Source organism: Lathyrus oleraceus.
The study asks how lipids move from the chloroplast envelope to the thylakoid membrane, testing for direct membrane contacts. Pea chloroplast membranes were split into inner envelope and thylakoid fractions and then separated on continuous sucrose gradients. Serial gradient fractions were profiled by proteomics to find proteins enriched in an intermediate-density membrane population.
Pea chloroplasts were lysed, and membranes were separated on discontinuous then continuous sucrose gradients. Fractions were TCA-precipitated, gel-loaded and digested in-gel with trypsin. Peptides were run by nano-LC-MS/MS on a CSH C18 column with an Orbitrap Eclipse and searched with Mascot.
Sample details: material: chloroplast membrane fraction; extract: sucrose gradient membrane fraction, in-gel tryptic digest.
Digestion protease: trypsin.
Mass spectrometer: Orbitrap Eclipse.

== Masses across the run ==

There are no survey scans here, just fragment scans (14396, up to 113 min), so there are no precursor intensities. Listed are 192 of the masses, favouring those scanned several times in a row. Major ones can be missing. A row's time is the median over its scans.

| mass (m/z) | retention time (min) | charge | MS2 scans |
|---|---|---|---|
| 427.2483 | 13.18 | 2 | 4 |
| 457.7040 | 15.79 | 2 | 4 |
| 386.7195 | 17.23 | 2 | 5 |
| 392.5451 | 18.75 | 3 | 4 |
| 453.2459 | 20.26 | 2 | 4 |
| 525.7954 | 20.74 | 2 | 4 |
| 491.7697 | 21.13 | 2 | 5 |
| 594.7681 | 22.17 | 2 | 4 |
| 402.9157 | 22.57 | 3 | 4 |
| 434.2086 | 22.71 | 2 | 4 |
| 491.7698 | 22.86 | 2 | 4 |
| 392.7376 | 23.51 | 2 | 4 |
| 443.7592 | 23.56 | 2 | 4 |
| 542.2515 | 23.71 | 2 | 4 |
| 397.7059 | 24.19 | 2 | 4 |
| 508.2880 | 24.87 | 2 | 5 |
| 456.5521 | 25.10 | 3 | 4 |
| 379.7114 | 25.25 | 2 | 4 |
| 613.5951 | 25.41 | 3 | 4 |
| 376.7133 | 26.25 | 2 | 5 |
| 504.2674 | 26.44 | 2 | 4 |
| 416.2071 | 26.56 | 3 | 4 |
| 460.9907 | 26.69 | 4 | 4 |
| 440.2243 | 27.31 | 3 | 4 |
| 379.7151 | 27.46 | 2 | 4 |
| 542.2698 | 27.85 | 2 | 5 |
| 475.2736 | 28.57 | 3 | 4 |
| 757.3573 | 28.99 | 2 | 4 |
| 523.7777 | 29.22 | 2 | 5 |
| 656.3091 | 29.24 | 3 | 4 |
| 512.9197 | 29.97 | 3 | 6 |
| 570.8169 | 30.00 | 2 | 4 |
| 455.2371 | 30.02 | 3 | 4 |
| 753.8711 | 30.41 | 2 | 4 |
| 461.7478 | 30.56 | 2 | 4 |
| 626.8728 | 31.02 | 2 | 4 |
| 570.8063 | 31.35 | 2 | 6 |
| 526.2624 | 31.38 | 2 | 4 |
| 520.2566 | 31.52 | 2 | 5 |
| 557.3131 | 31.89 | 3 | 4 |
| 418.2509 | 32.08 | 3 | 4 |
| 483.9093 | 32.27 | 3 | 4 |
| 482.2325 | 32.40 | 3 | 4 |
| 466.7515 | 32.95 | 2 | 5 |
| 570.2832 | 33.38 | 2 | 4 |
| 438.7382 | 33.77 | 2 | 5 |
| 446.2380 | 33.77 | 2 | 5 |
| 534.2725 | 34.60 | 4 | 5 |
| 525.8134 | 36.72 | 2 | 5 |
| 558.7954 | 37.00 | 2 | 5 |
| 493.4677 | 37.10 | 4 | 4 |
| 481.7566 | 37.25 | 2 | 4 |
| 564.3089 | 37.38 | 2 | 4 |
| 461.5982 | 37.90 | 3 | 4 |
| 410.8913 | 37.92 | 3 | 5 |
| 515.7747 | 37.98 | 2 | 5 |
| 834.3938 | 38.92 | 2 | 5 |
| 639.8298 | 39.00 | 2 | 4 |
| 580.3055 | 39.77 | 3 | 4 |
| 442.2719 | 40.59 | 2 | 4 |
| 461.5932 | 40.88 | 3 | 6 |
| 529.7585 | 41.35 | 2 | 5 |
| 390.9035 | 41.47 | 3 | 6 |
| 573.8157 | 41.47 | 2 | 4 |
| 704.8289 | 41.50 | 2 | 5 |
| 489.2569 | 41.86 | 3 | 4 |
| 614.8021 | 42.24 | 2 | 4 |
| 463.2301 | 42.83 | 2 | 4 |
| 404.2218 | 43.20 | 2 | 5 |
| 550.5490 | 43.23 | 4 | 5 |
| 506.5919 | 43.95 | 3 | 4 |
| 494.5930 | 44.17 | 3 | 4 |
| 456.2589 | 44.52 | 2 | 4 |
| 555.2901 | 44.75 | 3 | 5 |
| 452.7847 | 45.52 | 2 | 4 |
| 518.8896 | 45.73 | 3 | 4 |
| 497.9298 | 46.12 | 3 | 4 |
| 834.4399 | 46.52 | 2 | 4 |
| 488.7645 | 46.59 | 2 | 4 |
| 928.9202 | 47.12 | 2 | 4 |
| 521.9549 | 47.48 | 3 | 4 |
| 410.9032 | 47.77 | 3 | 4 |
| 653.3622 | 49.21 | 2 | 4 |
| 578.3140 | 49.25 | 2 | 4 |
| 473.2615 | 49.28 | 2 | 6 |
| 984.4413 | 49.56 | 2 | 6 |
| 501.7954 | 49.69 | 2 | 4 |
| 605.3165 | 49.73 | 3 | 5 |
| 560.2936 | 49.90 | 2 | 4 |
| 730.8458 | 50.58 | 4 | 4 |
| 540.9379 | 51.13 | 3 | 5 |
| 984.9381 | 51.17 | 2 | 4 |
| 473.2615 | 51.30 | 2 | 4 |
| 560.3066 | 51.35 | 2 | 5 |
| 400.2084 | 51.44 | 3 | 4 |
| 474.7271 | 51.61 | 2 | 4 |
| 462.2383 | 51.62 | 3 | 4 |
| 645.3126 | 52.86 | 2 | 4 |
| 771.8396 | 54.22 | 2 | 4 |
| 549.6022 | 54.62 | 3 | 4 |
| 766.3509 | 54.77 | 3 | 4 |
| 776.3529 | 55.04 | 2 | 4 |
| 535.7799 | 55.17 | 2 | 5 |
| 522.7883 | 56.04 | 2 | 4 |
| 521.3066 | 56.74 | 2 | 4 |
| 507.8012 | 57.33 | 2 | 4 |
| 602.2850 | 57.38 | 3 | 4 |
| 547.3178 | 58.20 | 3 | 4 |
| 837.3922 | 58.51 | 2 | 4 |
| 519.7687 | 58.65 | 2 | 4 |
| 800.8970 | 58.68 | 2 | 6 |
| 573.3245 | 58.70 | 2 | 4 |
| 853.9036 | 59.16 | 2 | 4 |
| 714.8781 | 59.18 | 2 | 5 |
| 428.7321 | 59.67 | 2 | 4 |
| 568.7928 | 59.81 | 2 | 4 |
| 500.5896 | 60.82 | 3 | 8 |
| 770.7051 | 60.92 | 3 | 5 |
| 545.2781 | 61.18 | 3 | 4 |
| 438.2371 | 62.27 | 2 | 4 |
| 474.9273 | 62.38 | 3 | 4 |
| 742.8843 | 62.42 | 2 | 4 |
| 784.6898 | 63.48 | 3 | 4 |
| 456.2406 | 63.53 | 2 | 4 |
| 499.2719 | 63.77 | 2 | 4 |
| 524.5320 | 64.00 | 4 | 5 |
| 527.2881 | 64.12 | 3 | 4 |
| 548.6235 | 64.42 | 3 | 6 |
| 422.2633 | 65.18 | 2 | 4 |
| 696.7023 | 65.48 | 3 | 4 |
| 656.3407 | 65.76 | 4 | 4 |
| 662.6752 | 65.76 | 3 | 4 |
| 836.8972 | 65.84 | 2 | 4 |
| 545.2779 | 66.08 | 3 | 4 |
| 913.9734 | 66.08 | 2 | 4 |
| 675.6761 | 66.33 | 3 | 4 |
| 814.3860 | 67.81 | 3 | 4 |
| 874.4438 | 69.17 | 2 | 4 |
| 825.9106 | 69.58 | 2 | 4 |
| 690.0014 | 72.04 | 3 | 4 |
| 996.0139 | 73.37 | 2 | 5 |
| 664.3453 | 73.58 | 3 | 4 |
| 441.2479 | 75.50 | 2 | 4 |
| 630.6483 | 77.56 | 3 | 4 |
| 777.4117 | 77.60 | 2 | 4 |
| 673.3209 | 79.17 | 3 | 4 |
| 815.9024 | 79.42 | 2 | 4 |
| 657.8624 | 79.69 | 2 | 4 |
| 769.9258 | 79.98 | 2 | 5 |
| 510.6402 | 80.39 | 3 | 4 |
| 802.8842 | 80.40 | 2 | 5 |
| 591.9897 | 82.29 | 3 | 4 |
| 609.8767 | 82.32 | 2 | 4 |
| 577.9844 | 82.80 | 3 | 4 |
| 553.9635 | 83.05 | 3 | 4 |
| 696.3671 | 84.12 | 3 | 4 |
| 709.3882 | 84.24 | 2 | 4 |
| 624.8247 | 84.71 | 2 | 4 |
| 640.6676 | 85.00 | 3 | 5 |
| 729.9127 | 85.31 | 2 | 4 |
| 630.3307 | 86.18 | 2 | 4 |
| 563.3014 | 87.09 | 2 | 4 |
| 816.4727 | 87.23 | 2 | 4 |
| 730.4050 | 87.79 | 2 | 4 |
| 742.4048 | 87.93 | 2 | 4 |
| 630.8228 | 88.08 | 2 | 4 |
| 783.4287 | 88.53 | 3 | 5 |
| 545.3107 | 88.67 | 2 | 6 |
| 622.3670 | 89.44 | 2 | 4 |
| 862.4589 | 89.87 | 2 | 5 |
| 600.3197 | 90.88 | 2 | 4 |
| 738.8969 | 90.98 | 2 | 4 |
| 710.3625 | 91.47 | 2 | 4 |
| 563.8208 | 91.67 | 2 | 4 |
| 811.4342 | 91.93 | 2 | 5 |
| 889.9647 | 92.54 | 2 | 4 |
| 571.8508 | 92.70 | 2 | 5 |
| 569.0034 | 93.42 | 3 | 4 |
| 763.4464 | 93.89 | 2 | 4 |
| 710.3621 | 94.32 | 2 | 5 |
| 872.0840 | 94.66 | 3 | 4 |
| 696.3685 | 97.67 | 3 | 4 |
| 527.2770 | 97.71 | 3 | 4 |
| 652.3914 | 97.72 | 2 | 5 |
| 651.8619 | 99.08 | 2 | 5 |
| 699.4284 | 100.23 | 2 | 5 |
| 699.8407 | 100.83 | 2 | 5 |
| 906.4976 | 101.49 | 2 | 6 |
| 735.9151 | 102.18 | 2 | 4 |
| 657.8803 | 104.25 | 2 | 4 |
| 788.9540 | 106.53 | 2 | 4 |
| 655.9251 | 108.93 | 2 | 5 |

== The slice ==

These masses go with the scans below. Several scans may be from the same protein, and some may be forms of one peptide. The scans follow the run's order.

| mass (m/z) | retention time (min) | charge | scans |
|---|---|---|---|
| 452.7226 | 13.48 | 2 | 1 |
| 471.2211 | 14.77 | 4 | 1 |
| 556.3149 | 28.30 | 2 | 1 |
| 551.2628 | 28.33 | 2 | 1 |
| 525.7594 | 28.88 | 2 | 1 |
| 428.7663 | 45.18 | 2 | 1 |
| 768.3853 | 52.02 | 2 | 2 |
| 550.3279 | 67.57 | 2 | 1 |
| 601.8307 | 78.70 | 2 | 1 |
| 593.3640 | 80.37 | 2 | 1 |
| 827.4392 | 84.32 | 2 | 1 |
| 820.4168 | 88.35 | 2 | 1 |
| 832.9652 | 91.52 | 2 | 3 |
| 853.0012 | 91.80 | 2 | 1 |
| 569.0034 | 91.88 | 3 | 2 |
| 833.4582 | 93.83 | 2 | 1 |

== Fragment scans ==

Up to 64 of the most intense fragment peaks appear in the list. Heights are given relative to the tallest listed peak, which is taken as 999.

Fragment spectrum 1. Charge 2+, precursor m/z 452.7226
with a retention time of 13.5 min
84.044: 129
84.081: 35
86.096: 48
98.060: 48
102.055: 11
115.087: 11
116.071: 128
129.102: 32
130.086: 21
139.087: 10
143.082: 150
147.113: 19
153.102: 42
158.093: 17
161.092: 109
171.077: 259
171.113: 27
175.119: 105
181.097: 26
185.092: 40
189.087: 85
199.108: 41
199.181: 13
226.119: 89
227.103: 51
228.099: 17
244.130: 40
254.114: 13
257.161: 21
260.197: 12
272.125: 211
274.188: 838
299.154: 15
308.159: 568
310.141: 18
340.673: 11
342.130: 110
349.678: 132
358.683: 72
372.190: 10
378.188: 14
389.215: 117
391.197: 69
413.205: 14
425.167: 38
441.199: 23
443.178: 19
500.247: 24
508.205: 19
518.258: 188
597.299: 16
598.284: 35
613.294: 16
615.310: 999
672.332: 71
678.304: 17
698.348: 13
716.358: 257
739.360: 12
Explained peaks: [(175.12, "y1 +R"), (274.19, "y2 +V"), (389.22, "y3 +D"), (518.26, "y4 +E"), (615.31, "y5 +P"), (308.16, "y5^2+"), (716.36, "y6 +T"), (358.68, "y6^2+"), (189.09, "b2 +ST"), (158.09, "y1-17"), (257.16, "y2-17"), (372.19, "y3-17"), (500.25, "y4-18"), (597.30, "y5-18"), (598.28, "y5-17"), (299.15, "y5-18^2+"), (698.35, "y6-18"), (349.68, "y6-18^2+"), (171.08, "b2-18"), (272.13, "b3-18"), (161.09, "a2"), (171.11, "int TP-28"), (181.10, "int TP-18"), (199.11, "int TP"), (227.10, "int PE"), (342.13, "int PED"), (441.20, "int PEDV"), (443.18, "int TPED"), (84.04, "immonium E-18"), (102.06, "immonium E")]
Suggested sequence: STTPEDVR
How sure: 0.99
From: RRM domain-containing protein (KIW84_030064, A0A9D5AYW5)

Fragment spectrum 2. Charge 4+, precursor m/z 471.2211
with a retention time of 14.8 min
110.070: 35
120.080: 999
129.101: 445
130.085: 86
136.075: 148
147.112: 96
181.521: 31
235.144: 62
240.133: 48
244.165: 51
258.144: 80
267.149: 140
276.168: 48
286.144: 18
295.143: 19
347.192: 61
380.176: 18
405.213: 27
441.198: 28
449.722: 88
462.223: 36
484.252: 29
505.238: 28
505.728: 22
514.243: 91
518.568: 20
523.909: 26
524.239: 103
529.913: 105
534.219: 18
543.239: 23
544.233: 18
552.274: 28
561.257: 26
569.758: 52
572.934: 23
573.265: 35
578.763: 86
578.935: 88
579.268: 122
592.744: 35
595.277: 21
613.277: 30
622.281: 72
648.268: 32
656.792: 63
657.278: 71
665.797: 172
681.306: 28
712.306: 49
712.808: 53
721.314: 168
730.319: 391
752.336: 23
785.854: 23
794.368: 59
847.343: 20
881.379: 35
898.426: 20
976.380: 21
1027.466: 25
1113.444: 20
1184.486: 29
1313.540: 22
Explained peaks: [(147.11, "y1 +K"), (347.19, "y3 +AE"), (484.25, "y4 +H"), (898.43, "y7 +ERE"), (449.72, "y7^2+"), (1027.47, "y8 +E"), (514.24, "y8^2+"), (578.76, "y9^2+ +E"), (622.28, "y10^2+ +S"), (665.80, "y11^2+ +S"), (730.32, "y12^2+ +E"), (794.37, "y13^2+ +K"), (529.91, "y13^3+"), (578.94, "y14^3+ +F"), (295.14, "b2 +FF"), (552.27, "b4 +KE"), (129.10, "y1-18"), (130.09, "y1-17"), (258.14, "y2-18"), (595.28, "y5-18"), (505.24, "y8-18^2+"), (505.73, "y8-17^2+"), (569.76, "y9-18^2+"), (613.28, "y10-18^2+"), (656.79, "y11-18^2+"), (657.28, "y11-17^2+"), (721.31, "y12-18^2+"), (785.85, "y13-17^2+"), (267.15, "a2"), (276.17, "int FK"), (405.21, "int FKE"), (544.23, "int EEER"), (110.07, "immonium H"), (120.08, "immonium F"), (579.27, "y14^3+ M+1")]
Suggested sequence: FFKESSEEEREHAEK
How sure: 0.99
From: a variant or close relative of Ferritin (KIW84_021039, A0A9D4Y7B2)

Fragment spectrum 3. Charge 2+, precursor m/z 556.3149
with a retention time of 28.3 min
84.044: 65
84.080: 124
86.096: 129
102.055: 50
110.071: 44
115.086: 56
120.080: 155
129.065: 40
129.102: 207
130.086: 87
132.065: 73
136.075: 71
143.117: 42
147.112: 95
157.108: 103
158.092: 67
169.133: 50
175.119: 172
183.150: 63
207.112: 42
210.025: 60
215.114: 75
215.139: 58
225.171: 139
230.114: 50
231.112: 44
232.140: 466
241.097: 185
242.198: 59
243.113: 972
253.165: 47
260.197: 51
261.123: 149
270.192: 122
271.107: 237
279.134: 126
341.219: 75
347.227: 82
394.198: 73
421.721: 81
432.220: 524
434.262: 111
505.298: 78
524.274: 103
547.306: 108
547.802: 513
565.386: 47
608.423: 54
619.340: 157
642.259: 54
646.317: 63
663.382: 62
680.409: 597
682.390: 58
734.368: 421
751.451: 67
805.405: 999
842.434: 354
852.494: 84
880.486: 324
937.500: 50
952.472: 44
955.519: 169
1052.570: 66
Explained peaks: [(175.12, "y1 +R"), (232.14, "y2 +G"), (432.22, "y4 +AE"), (646.32, "y6 +VD"), (842.43, "y8 +PV"), (421.72, "y8^2+"), (955.52, "y9 +L"), (270.19, "b2 +RL"), (565.39, "b5 +PVV"), (680.41, "b6 +D"), (751.45, "b7 +A"), (880.49, "b8 +E"), (937.50, "b9 +G"), (157.11, "y1-18"), (158.09, "y1-17"), (215.11, "y2-17"), (253.17, "b2-17"), (663.38, "b6-17"), (242.20, "a2"), (852.49, "a8"), (547.31, "parent-18^2+"), (547.80, "parent-17^2+"), (84.04, "immonium E-18"), (86.10, "immonium L/I"), (102.06, "immonium E")]
Suggested sequence: RLPVVDAEGR
How sure: 0.99
From: CBS domain-containing protein cbsx1 (KIW84_024927, A0A9D4YI27)

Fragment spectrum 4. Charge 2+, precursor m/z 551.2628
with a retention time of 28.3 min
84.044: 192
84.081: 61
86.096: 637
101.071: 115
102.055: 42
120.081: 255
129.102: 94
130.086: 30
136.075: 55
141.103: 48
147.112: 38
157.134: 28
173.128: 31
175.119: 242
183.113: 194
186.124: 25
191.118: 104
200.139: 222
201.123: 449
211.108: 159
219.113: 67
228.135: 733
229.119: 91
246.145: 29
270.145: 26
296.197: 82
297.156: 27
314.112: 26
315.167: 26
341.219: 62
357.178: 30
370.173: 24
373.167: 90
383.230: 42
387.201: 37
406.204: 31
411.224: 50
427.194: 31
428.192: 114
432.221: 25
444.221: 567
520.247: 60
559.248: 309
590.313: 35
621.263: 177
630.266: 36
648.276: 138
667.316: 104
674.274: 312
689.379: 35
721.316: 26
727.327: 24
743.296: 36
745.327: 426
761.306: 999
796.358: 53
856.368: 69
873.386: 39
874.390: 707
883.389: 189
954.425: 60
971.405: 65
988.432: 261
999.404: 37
Explained peaks: [(175.12, "y1 +R"), (387.20, "y3 +PD"), (444.22, "y4 +G"), (559.25, "y5 +D"), (674.27, "y6 +D"), (761.31, "y7 +S"), (874.39, "y8 +I"), (988.43, "y9 +N"), (228.14, "b2 +IN"), (341.22, "b3 +I"), (370.17, "y3-17"), (427.19, "y4-17"), (743.30, "y7-18"), (971.41, "y9-17"), (211.11, "b2-17"), (411.22, "b4-17"), (200.14, "a2"), (173.13, "int IS-28"), (183.11, "int IS-18"), (201.12, "int IS"), (297.16, "int NIS-18"), (315.17, "int NIS"), (86.10, "immonium L/I")]
Suggested sequence: INISDDGPDR
How sure: 0.99
From: a variant or close relative of ACT domain-containing protein ACR (KIW84_058391, A0A9D5APB7)

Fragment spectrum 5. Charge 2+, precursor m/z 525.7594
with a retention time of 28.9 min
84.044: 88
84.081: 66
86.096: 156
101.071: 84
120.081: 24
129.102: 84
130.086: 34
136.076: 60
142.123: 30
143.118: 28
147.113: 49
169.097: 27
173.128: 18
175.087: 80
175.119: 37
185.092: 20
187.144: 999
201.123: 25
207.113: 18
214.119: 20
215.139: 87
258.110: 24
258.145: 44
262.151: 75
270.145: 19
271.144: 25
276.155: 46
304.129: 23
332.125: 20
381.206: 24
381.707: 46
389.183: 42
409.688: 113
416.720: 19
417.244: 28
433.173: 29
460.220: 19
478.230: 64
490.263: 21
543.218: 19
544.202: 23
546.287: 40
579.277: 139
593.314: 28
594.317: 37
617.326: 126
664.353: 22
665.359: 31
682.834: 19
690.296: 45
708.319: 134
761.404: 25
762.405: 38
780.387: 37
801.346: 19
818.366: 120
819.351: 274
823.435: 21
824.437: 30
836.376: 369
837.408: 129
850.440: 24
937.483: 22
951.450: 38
Explained peaks: [(147.11, "y1 +K"), (276.16, "y2 +E"), (478.23, "y3 +W[+15.9949]"), (579.28, "y4 +T"), (708.32, "y5 +E"), (836.38, "y6 +Q"), (215.14, "b2 +TI"), (129.10, "y1-18"), (130.09, "y1-17"), (258.15, "y2-18"), (460.22, "y3-18"), (818.37, "y6-18"), (819.35, "y6-17"), (409.69, "y6-18^2+"), (187.14, "a2"), (258.11, "int QE"), (304.13, "int TW[+15.9949]"), (332.13, "int W[+15.9949]E"), (433.17, "int ETW[+15.9949]"), (84.04, "immonium E-18"), (84.08, "immonium K-17"), (86.10, "immonium L/I"), (101.07, "immonium Q")]
Suggested sequence: TIQETW[+15.9949]EK
How sure: 0.90
From: Cyanobacterial aminoacyl-tRNA synthetase CAAD domain-containing protein (KIW84_030058, A0A9D4XS07)

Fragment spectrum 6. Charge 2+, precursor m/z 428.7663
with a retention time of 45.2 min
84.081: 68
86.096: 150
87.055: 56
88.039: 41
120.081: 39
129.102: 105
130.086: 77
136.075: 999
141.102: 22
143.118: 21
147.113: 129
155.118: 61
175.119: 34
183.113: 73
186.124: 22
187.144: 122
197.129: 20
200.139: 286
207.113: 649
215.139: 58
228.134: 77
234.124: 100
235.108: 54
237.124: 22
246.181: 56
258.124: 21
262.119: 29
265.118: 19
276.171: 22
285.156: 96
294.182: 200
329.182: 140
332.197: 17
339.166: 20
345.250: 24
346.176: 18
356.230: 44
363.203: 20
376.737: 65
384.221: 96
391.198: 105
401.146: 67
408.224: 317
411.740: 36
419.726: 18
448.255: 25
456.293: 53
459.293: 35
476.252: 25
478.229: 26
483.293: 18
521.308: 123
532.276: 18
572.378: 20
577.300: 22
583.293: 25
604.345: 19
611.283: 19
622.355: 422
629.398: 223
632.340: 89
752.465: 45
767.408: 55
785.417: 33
Explained peaks: [(147.11, "y1 +K"), (246.18, "y2 +V"), (345.25, "y3 +V"), (459.29, "y4 +N"), (572.38, "y5 +L"), (629.40, "y6 +G"), (228.13, "b2 +NL"), (285.16, "b3 +G"), (129.10, "y1-18"), (130.09, "y1-17"), (87.06, "a1"), (200.14, "a2"), (84.08, "immonium K-17"), (86.10, "immonium L/I")]
Suggested sequence: NLGLNVVK
How sure: 0.99
From: ACT domain-containing protein ACR (KIW84_058391, A0A9D5APB7)
Apparently also in the isolation window: AYTINFK [z=2] - b2 235.11, y2 294.18, y3 408.22, y4 521.31, y5 622.36, y6 785.42

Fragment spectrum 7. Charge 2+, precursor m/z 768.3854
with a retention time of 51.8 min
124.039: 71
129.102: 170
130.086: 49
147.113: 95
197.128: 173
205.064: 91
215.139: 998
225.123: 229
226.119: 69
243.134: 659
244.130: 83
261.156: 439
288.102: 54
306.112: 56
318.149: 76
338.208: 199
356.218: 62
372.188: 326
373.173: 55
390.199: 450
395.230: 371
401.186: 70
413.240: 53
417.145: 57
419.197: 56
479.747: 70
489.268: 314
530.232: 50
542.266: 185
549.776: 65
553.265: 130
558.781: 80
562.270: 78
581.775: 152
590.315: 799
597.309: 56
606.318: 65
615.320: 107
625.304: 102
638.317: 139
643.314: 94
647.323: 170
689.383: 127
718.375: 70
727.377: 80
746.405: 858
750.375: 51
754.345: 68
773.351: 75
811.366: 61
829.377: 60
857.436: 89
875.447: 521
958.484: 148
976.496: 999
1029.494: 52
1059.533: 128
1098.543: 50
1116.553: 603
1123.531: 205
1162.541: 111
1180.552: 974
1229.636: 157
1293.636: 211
Explained peaks: [(147.11, "y1 +K"), (261.16, "y2 +N"), (390.20, "y3 +E"), (489.27, "y4 +V"), (590.32, "y5 +T"), (689.38, "y6 +V"), (746.41, "y7 +G"), (875.45, "y8 +E"), (976.50, "y9 +T"), (1123.53, "y10 +M[+15.9949]"), (562.27, "y10^2+"), (1180.55, "y11 +G"), (1293.64, "y12 +L"), (647.32, "y12^2+"), (243.13, "b2 +EL"), (356.22, "b3 +L"), (413.24, "b4 +G"), (129.10, "y1-18"), (130.09, "y1-17"), (244.13, "y2-17"), (372.19, "y3-18"), (373.17, "y3-17"), (857.44, "y8-18"), (958.48, "y9-18"), (479.75, "y9-18^2+"), (1059.53, "y10-64"), (553.27, "y10-18^2+"), (1116.55, "y11-64"), (1162.54, "y11-18"), (581.78, "y11-18^2+"), (1229.64, "y12-64"), (615.32, "y12-64^2+"), (638.32, "y12-18^2+"), (225.12, "b2-18"), (338.21, "b3-18"), (395.23, "b4-18"), (542.27, "b5-18"), (643.31, "b6-18"), (829.38, "b8-18"), (1029.49, "b10-18"), (215.14, "a2"), (205.06, "int GM[+15.9949]"), (288.10, "int GM[+15.9949]T-18"), (306.11, "int GM[+15.9949]T"), (318.15, "int LGM[+15.9949]"), (419.20, "int LGM[+15.9949]T")]
Suggested sequence: ELLGM[+15.9949]TEGVTVENK
How sure: 0.99
From: Tetratricopeptide repeat domain-containing protein pyg7 (KIW84_065046, A0A9D5A6Y0)

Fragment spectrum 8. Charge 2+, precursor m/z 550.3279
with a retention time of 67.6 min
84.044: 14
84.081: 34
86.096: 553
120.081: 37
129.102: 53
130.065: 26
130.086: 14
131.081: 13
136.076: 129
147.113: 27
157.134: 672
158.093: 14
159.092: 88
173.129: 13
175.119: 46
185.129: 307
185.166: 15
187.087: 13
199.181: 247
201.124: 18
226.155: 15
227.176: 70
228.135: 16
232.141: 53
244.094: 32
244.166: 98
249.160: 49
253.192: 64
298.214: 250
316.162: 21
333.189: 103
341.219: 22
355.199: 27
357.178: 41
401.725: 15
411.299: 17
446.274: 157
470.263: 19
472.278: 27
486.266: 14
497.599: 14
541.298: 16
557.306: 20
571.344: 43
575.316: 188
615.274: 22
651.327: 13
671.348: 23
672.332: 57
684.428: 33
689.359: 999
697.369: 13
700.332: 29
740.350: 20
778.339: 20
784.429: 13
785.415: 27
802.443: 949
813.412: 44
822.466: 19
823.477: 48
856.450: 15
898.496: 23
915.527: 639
Explained peaks: [(175.12, "y1 +R"), (232.14, "y2 +G"), (333.19, "y3 +T"), (446.27, "y4 +L"), (575.32, "y5 +E"), (689.36, "y6 +N"), (802.44, "y7 +I"), (401.73, "y7^2+"), (915.53, "y8 +I"), (185.13, "b2 +AI"), (298.21, "b3 +I"), (411.30, "b4 +I"), (158.09, "y1-17"), (316.16, "y3-17"), (557.31, "y5-18"), (671.35, "y6-18"), (672.33, "y6-17"), (784.43, "y7-18"), (785.42, "y7-17"), (898.50, "y8-17"), (157.13, "a2"), (199.18, "int II-28"), (227.18, "int II"), (228.14, "int IN"), (244.09, "int NE"), (341.22, "int IIN"), (357.18, "int INE"), (470.26, "int IINE"), (84.04, "immonium E-18"), (86.10, "immonium L/I")]
Suggested sequence: AIIINELTGR
How sure: 0.99
From: Protein translocase subunit SecA (KIW84_052581, A0A9D5AFF7)

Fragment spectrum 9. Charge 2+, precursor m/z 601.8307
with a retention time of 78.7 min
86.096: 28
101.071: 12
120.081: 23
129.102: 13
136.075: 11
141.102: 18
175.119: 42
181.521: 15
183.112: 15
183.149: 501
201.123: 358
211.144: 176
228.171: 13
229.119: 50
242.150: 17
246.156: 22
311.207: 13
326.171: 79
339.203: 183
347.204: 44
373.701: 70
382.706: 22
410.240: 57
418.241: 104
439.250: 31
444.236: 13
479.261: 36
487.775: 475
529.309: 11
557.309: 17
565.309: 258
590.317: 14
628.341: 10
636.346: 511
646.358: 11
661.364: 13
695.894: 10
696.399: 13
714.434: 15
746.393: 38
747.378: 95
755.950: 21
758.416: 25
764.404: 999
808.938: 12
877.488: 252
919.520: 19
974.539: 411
Explained peaks: [(175.12, "y1 +R"), (246.16, "y2 +A"), (347.20, "y3 +T"), (418.24, "y4 +A"), (565.31, "y5 +F"), (636.35, "y6 +A"), (764.40, "y7 +Q"), (382.71, "y7^2+"), (877.49, "y8 +I"), (974.54, "y9 +P"), (487.78, "y9^2+"), (229.12, "b2 +DL"), (326.17, "b3 +P"), (439.25, "b4 +I"), (746.39, "y7-18"), (747.38, "y7-17"), (373.70, "y7-18^2+"), (479.26, "y9-17^2+"), (201.12, "a2"), (183.15, "int LP-28"), (211.14, "int LP"), (242.15, "int IQ"), (339.20, "int PIQ"), (410.24, "int PIQA"), (557.31, "int PIQAF"), (628.34, "int PIQAFA"), (86.10, "immonium L/I"), (101.07, "immonium Q"), (120.08, "immonium F")]
Suggested sequence: DLPIQAFATAR
How sure: 0.99
From: Protein translocase subunit SecA (KIW84_052581, A0A9D5AFF7)

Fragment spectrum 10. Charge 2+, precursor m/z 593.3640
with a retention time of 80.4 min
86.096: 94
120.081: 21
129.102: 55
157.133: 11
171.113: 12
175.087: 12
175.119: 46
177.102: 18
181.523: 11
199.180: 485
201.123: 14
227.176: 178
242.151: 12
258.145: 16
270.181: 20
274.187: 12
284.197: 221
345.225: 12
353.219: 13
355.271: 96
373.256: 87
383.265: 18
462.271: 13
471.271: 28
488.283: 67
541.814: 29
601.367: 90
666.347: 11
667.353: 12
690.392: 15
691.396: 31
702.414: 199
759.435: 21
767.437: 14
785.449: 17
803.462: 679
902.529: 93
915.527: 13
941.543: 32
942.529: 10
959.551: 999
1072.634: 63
Explained peaks: [(175.12, "y1 +R"), (274.19, "y2 +V"), (373.26, "y3 +V"), (488.28, "y4 +D"), (601.37, "y5 +L"), (702.41, "y6 +T"), (803.46, "y7 +T"), (902.53, "y8 +V"), (959.55, "y9 +G"), (1072.63, "y10 +L"), (227.18, "b2 +LL"), (284.20, "b3 +G"), (383.27, "b4 +V"), (785.45, "y7-18"), (941.54, "y9-18"), (942.53, "y9-17"), (471.27, "y9-18^2+"), (199.18, "a2"), (355.27, "a4"), (171.11, "int LG"), (201.12, "int VT"), (258.15, "int GVT"), (270.18, "int LGV"), (86.10, "immonium L/I")]
Suggested sequence: LLGVTTLDVVR
How sure: 0.99
From: Malate dehydrogenase (MDH, Q5JC56)

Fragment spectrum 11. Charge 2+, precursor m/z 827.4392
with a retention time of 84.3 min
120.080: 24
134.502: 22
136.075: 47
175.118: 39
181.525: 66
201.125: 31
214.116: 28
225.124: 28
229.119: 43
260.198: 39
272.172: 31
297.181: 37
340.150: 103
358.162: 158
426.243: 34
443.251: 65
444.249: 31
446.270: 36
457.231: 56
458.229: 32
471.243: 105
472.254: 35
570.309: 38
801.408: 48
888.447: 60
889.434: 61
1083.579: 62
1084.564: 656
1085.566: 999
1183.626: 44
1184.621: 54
Explained peaks: [(175.12, "y1 +R"), (446.27, "y4 +SLA"), (801.41, "y7 +PQ[+0.9840]E"), (888.45, "y8 +S"), (1084.56, "y10 +PV"), (1183.63, "y11 +V"), (358.16, "b3 +ELD"), (471.24, "b4 +L"), (570.31, "b5 +V"), (225.12, "b2-18"), (340.15, "b3-18"), (443.25, "a4"), (229.12, "int LD"), (1184.62, "y11 M+1")]
Suggested sequence: ELDLVPVSPQ[+0.9840]ESLAR
How sure: 0.95
From: Ferritin (KIW84_021039, A0A9D4Y7B2)

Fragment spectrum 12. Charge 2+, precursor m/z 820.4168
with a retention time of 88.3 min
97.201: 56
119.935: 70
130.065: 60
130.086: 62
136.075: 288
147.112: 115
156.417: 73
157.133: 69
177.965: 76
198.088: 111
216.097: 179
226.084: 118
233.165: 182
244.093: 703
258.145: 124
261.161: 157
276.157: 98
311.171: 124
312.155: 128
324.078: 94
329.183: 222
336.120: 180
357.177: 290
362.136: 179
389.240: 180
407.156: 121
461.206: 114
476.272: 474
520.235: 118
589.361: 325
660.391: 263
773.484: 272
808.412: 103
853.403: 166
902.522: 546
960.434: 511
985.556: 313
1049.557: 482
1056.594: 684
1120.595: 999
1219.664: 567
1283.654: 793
Explained peaks: [(147.11, "y1 +K"), (276.16, "y2 +E"), (389.24, "y3 +L"), (476.27, "y4 +S"), (589.36, "y5 +L"), (660.39, "y6 +A"), (773.48, "y7 +L"), (902.52, "y8 +E"), (1049.56, "y9 +M[+15.9949]"), (1120.60, "y10 +A"), (1283.65, "y11 +Y"), (244.09, "b3 +GDA"), (357.18, "b4 +L"), (520.24, "b5 +Y"), (130.09, "y1-17"), (258.15, "y2-18"), (985.56, "y9-64"), (1056.59, "y10-64"), (1219.66, "y11-64"), (226.08, "b3-18"), (216.10, "a3"), (329.18, "a4"), (461.21, "int AM[+15.9949]EL"), (136.08, "immonium Y")]
Suggested sequence: GDALYAM[+15.9949]ELALSLEK
How sure: 0.99
From: Ferritin (KIW84_021039, A0A9D4Y7B2)

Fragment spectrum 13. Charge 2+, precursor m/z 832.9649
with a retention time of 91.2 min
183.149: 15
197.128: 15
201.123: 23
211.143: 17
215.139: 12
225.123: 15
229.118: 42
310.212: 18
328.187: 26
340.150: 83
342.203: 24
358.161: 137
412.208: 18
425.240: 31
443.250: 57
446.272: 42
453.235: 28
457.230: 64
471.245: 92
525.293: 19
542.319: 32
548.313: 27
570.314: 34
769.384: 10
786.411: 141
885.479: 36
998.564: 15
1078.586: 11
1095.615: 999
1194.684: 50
Explained peaks: [(446.27, "y4"), (786.41, "y7 +PQD"), (885.48, "y8 +V"), (998.56, "y9 +I"), (1095.62, "y10 +P"), (548.31, "y10^2+"), (1194.68, "y11 +V"), (358.16, "b3 +ELD"), (471.25, "b4 +L"), (570.31, "b5 +V"), (769.38, "y7-17"), (1078.59, "y10-17"), (225.12, "b2-18"), (340.15, "b3-18"), (453.24, "b4-18"), (215.14, "a2"), (443.25, "a4"), (542.32, "a5"), (183.15, "int PI-28"), (197.13, "int VP"), (201.12, "int SI"), (211.14, "int PI"), (229.12, "int LD"), (310.21, "int LVP"), (328.19, "int DLV"), (342.20, "int LDL"), (425.24, "int DLVP")]
Suggested sequence: ELDLVPIVPQDSIAR
How sure: 0.99
From: a variant or close relative of Ferritin (KIW84_021039, A0A9D4Y7B2)

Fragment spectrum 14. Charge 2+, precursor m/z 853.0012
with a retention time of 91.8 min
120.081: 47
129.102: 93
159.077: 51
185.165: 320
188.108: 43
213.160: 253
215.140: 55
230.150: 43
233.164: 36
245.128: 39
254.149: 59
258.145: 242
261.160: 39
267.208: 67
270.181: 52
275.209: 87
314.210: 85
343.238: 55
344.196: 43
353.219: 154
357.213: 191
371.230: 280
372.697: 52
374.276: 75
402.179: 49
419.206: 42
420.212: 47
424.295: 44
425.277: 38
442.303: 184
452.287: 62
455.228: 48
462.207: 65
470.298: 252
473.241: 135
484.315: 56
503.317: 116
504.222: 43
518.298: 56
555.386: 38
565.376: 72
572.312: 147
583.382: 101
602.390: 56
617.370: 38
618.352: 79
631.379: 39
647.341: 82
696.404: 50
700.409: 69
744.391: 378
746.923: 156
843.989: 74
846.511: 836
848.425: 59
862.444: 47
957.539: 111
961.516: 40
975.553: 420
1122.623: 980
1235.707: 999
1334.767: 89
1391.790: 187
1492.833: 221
Explained peaks: [(275.21, "y2 +KK"), (374.28, "y3 +V"), (503.32, "y4 +E"), (602.39, "y5 +V"), (846.51, "y7 +PF"), (975.55, "y8 +E"), (1122.62, "y9 +F"), (1235.71, "y10 +L"), (618.35, "y10^2+"), (1334.77, "y11 +V"), (1391.79, "y12 +G"), (696.40, "y12^2+"), (1492.83, "y13 +T"), (746.92, "y13^2+"), (213.16, "b2 +VL"), (314.21, "b3 +T"), (371.23, "b4 +G"), (470.30, "b5 +V"), (583.38, "b6 +L"), (129.10, "y1-18"), (957.54, "y8-18"), (353.22, "b4-18"), (452.29, "b5-18"), (565.38, "b6-18"), (185.17, "a2"), (442.30, "a5"), (555.39, "a6"), (843.99, "parent-18^2+"), (159.08, "int TG"), (215.14, "int LT"), (233.16, "int LF-28"), (245.13, "int PF"), (258.15, "int TGV"), (261.16, "int LF"), (270.18, "int GVL"), (344.20, "int PFV"), (357.21, "int EVK"), (473.24, "int EPFV"), (572.31, "int PFVEV"), (120.08, "immonium F")]
Suggested sequence: VLTGVLFEPFVEVKK
How sure: 0.99
From: Ferritin (KIW84_021039, A0A9D4Y7B2)

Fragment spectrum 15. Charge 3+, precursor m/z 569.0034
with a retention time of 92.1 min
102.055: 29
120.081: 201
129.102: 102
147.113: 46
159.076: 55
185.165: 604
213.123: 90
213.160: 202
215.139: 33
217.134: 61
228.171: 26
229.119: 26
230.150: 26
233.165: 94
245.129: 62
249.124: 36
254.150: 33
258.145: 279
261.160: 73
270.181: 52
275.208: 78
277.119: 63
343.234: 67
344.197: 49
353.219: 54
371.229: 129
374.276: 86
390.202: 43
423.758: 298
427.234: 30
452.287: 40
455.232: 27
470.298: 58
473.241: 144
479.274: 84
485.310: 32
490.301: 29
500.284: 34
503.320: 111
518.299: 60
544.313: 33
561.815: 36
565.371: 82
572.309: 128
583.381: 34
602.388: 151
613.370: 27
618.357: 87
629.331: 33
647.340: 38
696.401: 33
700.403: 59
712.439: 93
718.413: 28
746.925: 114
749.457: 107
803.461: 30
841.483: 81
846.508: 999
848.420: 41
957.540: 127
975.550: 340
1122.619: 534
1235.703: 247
The same neutral mass as scan 14, at another charge and at about the same time. Recurring here: scan 14's y5, y7, y8, y9, y10, y10^2+, y12^2+ and y13^2+.
Explained peaks: [(147.11, "y1 +K"), (275.21, "y2 +K"), (374.28, "y3 +V"), (503.32, "y4 +E"), (602.39, "y5 +V"), (749.46, "y6 +F"), (846.51, "y7 +P"), (423.76, "y7^2+"), (975.55, "y8 +E"), (1122.62, "y9 +F"), (561.82, "y9^2+"), (1235.70, "y10 +L"), (618.36, "y10^2+"), (696.40, "y12^2+ +GV"), (746.93, "y13^2+ +T"), (803.46, "y14^2+ +L"), (213.16, "b2 +VL"), (371.23, "b4 +TG"), (470.30, "b5 +V"), (583.38, "b6 +L"), (129.10, "y1-18"), (485.31, "y4-18"), (957.54, "y8-18"), (479.27, "y8-18^2+"), (353.22, "b4-18"), (452.29, "b5-18"), (565.37, "b6-18"), (712.44, "b7-18"), (841.48, "b8-18"), (185.17, "a2"), (343.23, "a4"), (159.08, "int TG"), (215.14, "int LT"), (217.13, "int PF-28"), (228.17, "int VK"), (229.12, "int VE"), (233.17, "int LF-28"), (245.13, "int PF"), (249.12, "int FE-28"), (258.15, "int TGV"), (261.16, "int LF"), (270.18, "int GVL"), (277.12, "int FE"), (344.20, "int PFV"), (390.20, "int LFE"), (473.24, "int EPFV"), (572.31, "int PFVEV"), (700.40, "int PFVEVK"), (102.06, "immonium E"), (120.08, "immonium F")]
Suggested sequence: VLTGVLFEPFVEVKK
How sure: 0.99
From: Ferritin (KIW84_021039, A0A9D4Y7B2)

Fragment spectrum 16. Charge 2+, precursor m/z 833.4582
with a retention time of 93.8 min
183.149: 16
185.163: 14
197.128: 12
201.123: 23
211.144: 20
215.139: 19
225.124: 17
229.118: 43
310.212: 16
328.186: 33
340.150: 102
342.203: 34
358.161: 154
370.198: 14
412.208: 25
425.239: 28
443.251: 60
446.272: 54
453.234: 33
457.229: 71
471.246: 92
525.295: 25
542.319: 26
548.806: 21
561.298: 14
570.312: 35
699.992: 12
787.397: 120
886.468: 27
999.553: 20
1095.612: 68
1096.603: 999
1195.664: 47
Against scan 13, this peptide measures about 0.99 Da heavier. Recurring here: that scan's b3, b4, b5 and y4. Moved by the same mass, divided by the ion's charge: scan 13's y7 to 787.40, y8 to 886.47, y9 to 999.55, y10 to 1096.60, y10^2+ to 548.81.
Explained peaks: [(446.27, "y4"), (561.30, "y5 +D"), (787.40, "y7 +PQ[+0.9840]"), (886.47, "y8 +V"), (999.55, "y9 +I"), (1096.60, "y10 +P"), (548.81, "y10^2+"), (1195.66, "y11 +V"), (358.16, "b3 +ELD"), (471.25, "b4 +L"), (570.31, "b5 +V"), (225.12, "b2-18"), (340.15, "b3-18"), (453.23, "b4-18"), (215.14, "a2"), (443.25, "a4"), (542.32, "a5"), (183.15, "int PI-28"), (197.13, "int VP"), (201.12, "int SI"), (211.14, "int PI"), (229.12, "int LD"), (310.21, "int LVP"), (328.19, "int DLV"), (342.20, "int LDL"), (425.24, "int DLVP")]
Suggested sequence: ELDLVPIVPQ[+0.9840]DSIAR
How sure: 0.98
From: a variant or close relative of Ferritin (KIW84_021039, A0A9D4Y7B2)

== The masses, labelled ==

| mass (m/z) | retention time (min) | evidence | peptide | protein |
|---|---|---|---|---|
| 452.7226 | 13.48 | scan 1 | STTPEDVR | RRM domain-containing protein (A0A9D5AYW5) |
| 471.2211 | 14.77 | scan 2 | FFKESSEEEREHAEK | a variant or close relative of Ferritin (A0A9D4Y7B2) |
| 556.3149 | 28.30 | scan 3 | RLPVVDAEGR | CBS domain-containing protein cbsx1 (A0A9D4YI27) |
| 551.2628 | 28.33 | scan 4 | INISDDGPDR | a variant or close relative of ACT domain-containing protein ACR (A0A9D5APB7) |
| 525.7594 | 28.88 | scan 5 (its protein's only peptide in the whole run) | TIQETW[+15.9949]EK | Cyanobacterial aminoacyl-tRNA synthetase CAAD domain-containing protein (A0A9D4XS07) (rests on one peptide) |
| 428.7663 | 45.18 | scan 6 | NLGLNVVK | ACT domain-containing protein ACR (A0A9D5APB7) |
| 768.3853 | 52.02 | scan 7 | ELLGM[+15.9949]TEGVTVENK | Tetratricopeptide repeat domain-containing protein pyg7 (A0A9D5A6Y0) |
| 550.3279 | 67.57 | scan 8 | AIIINELTGR | Protein translocase subunit SecA (A0A9D5AFF7) |
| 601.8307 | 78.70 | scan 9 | DLPIQAFATAR | Protein translocase subunit SecA (A0A9D5AFF7) |
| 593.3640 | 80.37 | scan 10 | LLGVTTLDVVR | MDH |
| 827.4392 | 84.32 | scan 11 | ELDLVPVSPQ[+0.9840]ESLAR | Ferritin (A0A9D4Y7B2) |
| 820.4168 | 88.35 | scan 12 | GDALYAM[+15.9949]ELALSLEK | Ferritin (A0A9D4Y7B2) |
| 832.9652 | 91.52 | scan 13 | ELDLVPIVPQDSIAR | a variant or close relative of Ferritin (A0A9D4Y7B2) |
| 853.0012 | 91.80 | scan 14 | VLTGVLFEPFVEVKK | Ferritin (A0A9D4Y7B2) |
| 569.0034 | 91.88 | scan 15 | VLTGVLFEPFVEVKK | Ferritin (A0A9D4Y7B2) |
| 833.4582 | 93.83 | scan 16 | ELDLVPIVPQ[+0.9840]DSIAR | a variant or close relative of Ferritin (A0A9D4Y7B2) |

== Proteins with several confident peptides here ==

- Scans 2, 11, 12, 13, 14, 15 and 16: 5 peptides of Ferritin (KIW84_021039, A0A9D4Y7B2) or of its close relatives.
- Scans 4 and 6: 2 peptides of ACT domain-containing protein ACR (KIW84_058391, A0A9D5APB7) or of its close relatives.
- Scans 8 and 9: 2 peptides of Protein translocase subunit SecA (KIW84_052581, A0A9D5AFF7). These scans cover residues 424-433 and 513-523 of its 1099 residues.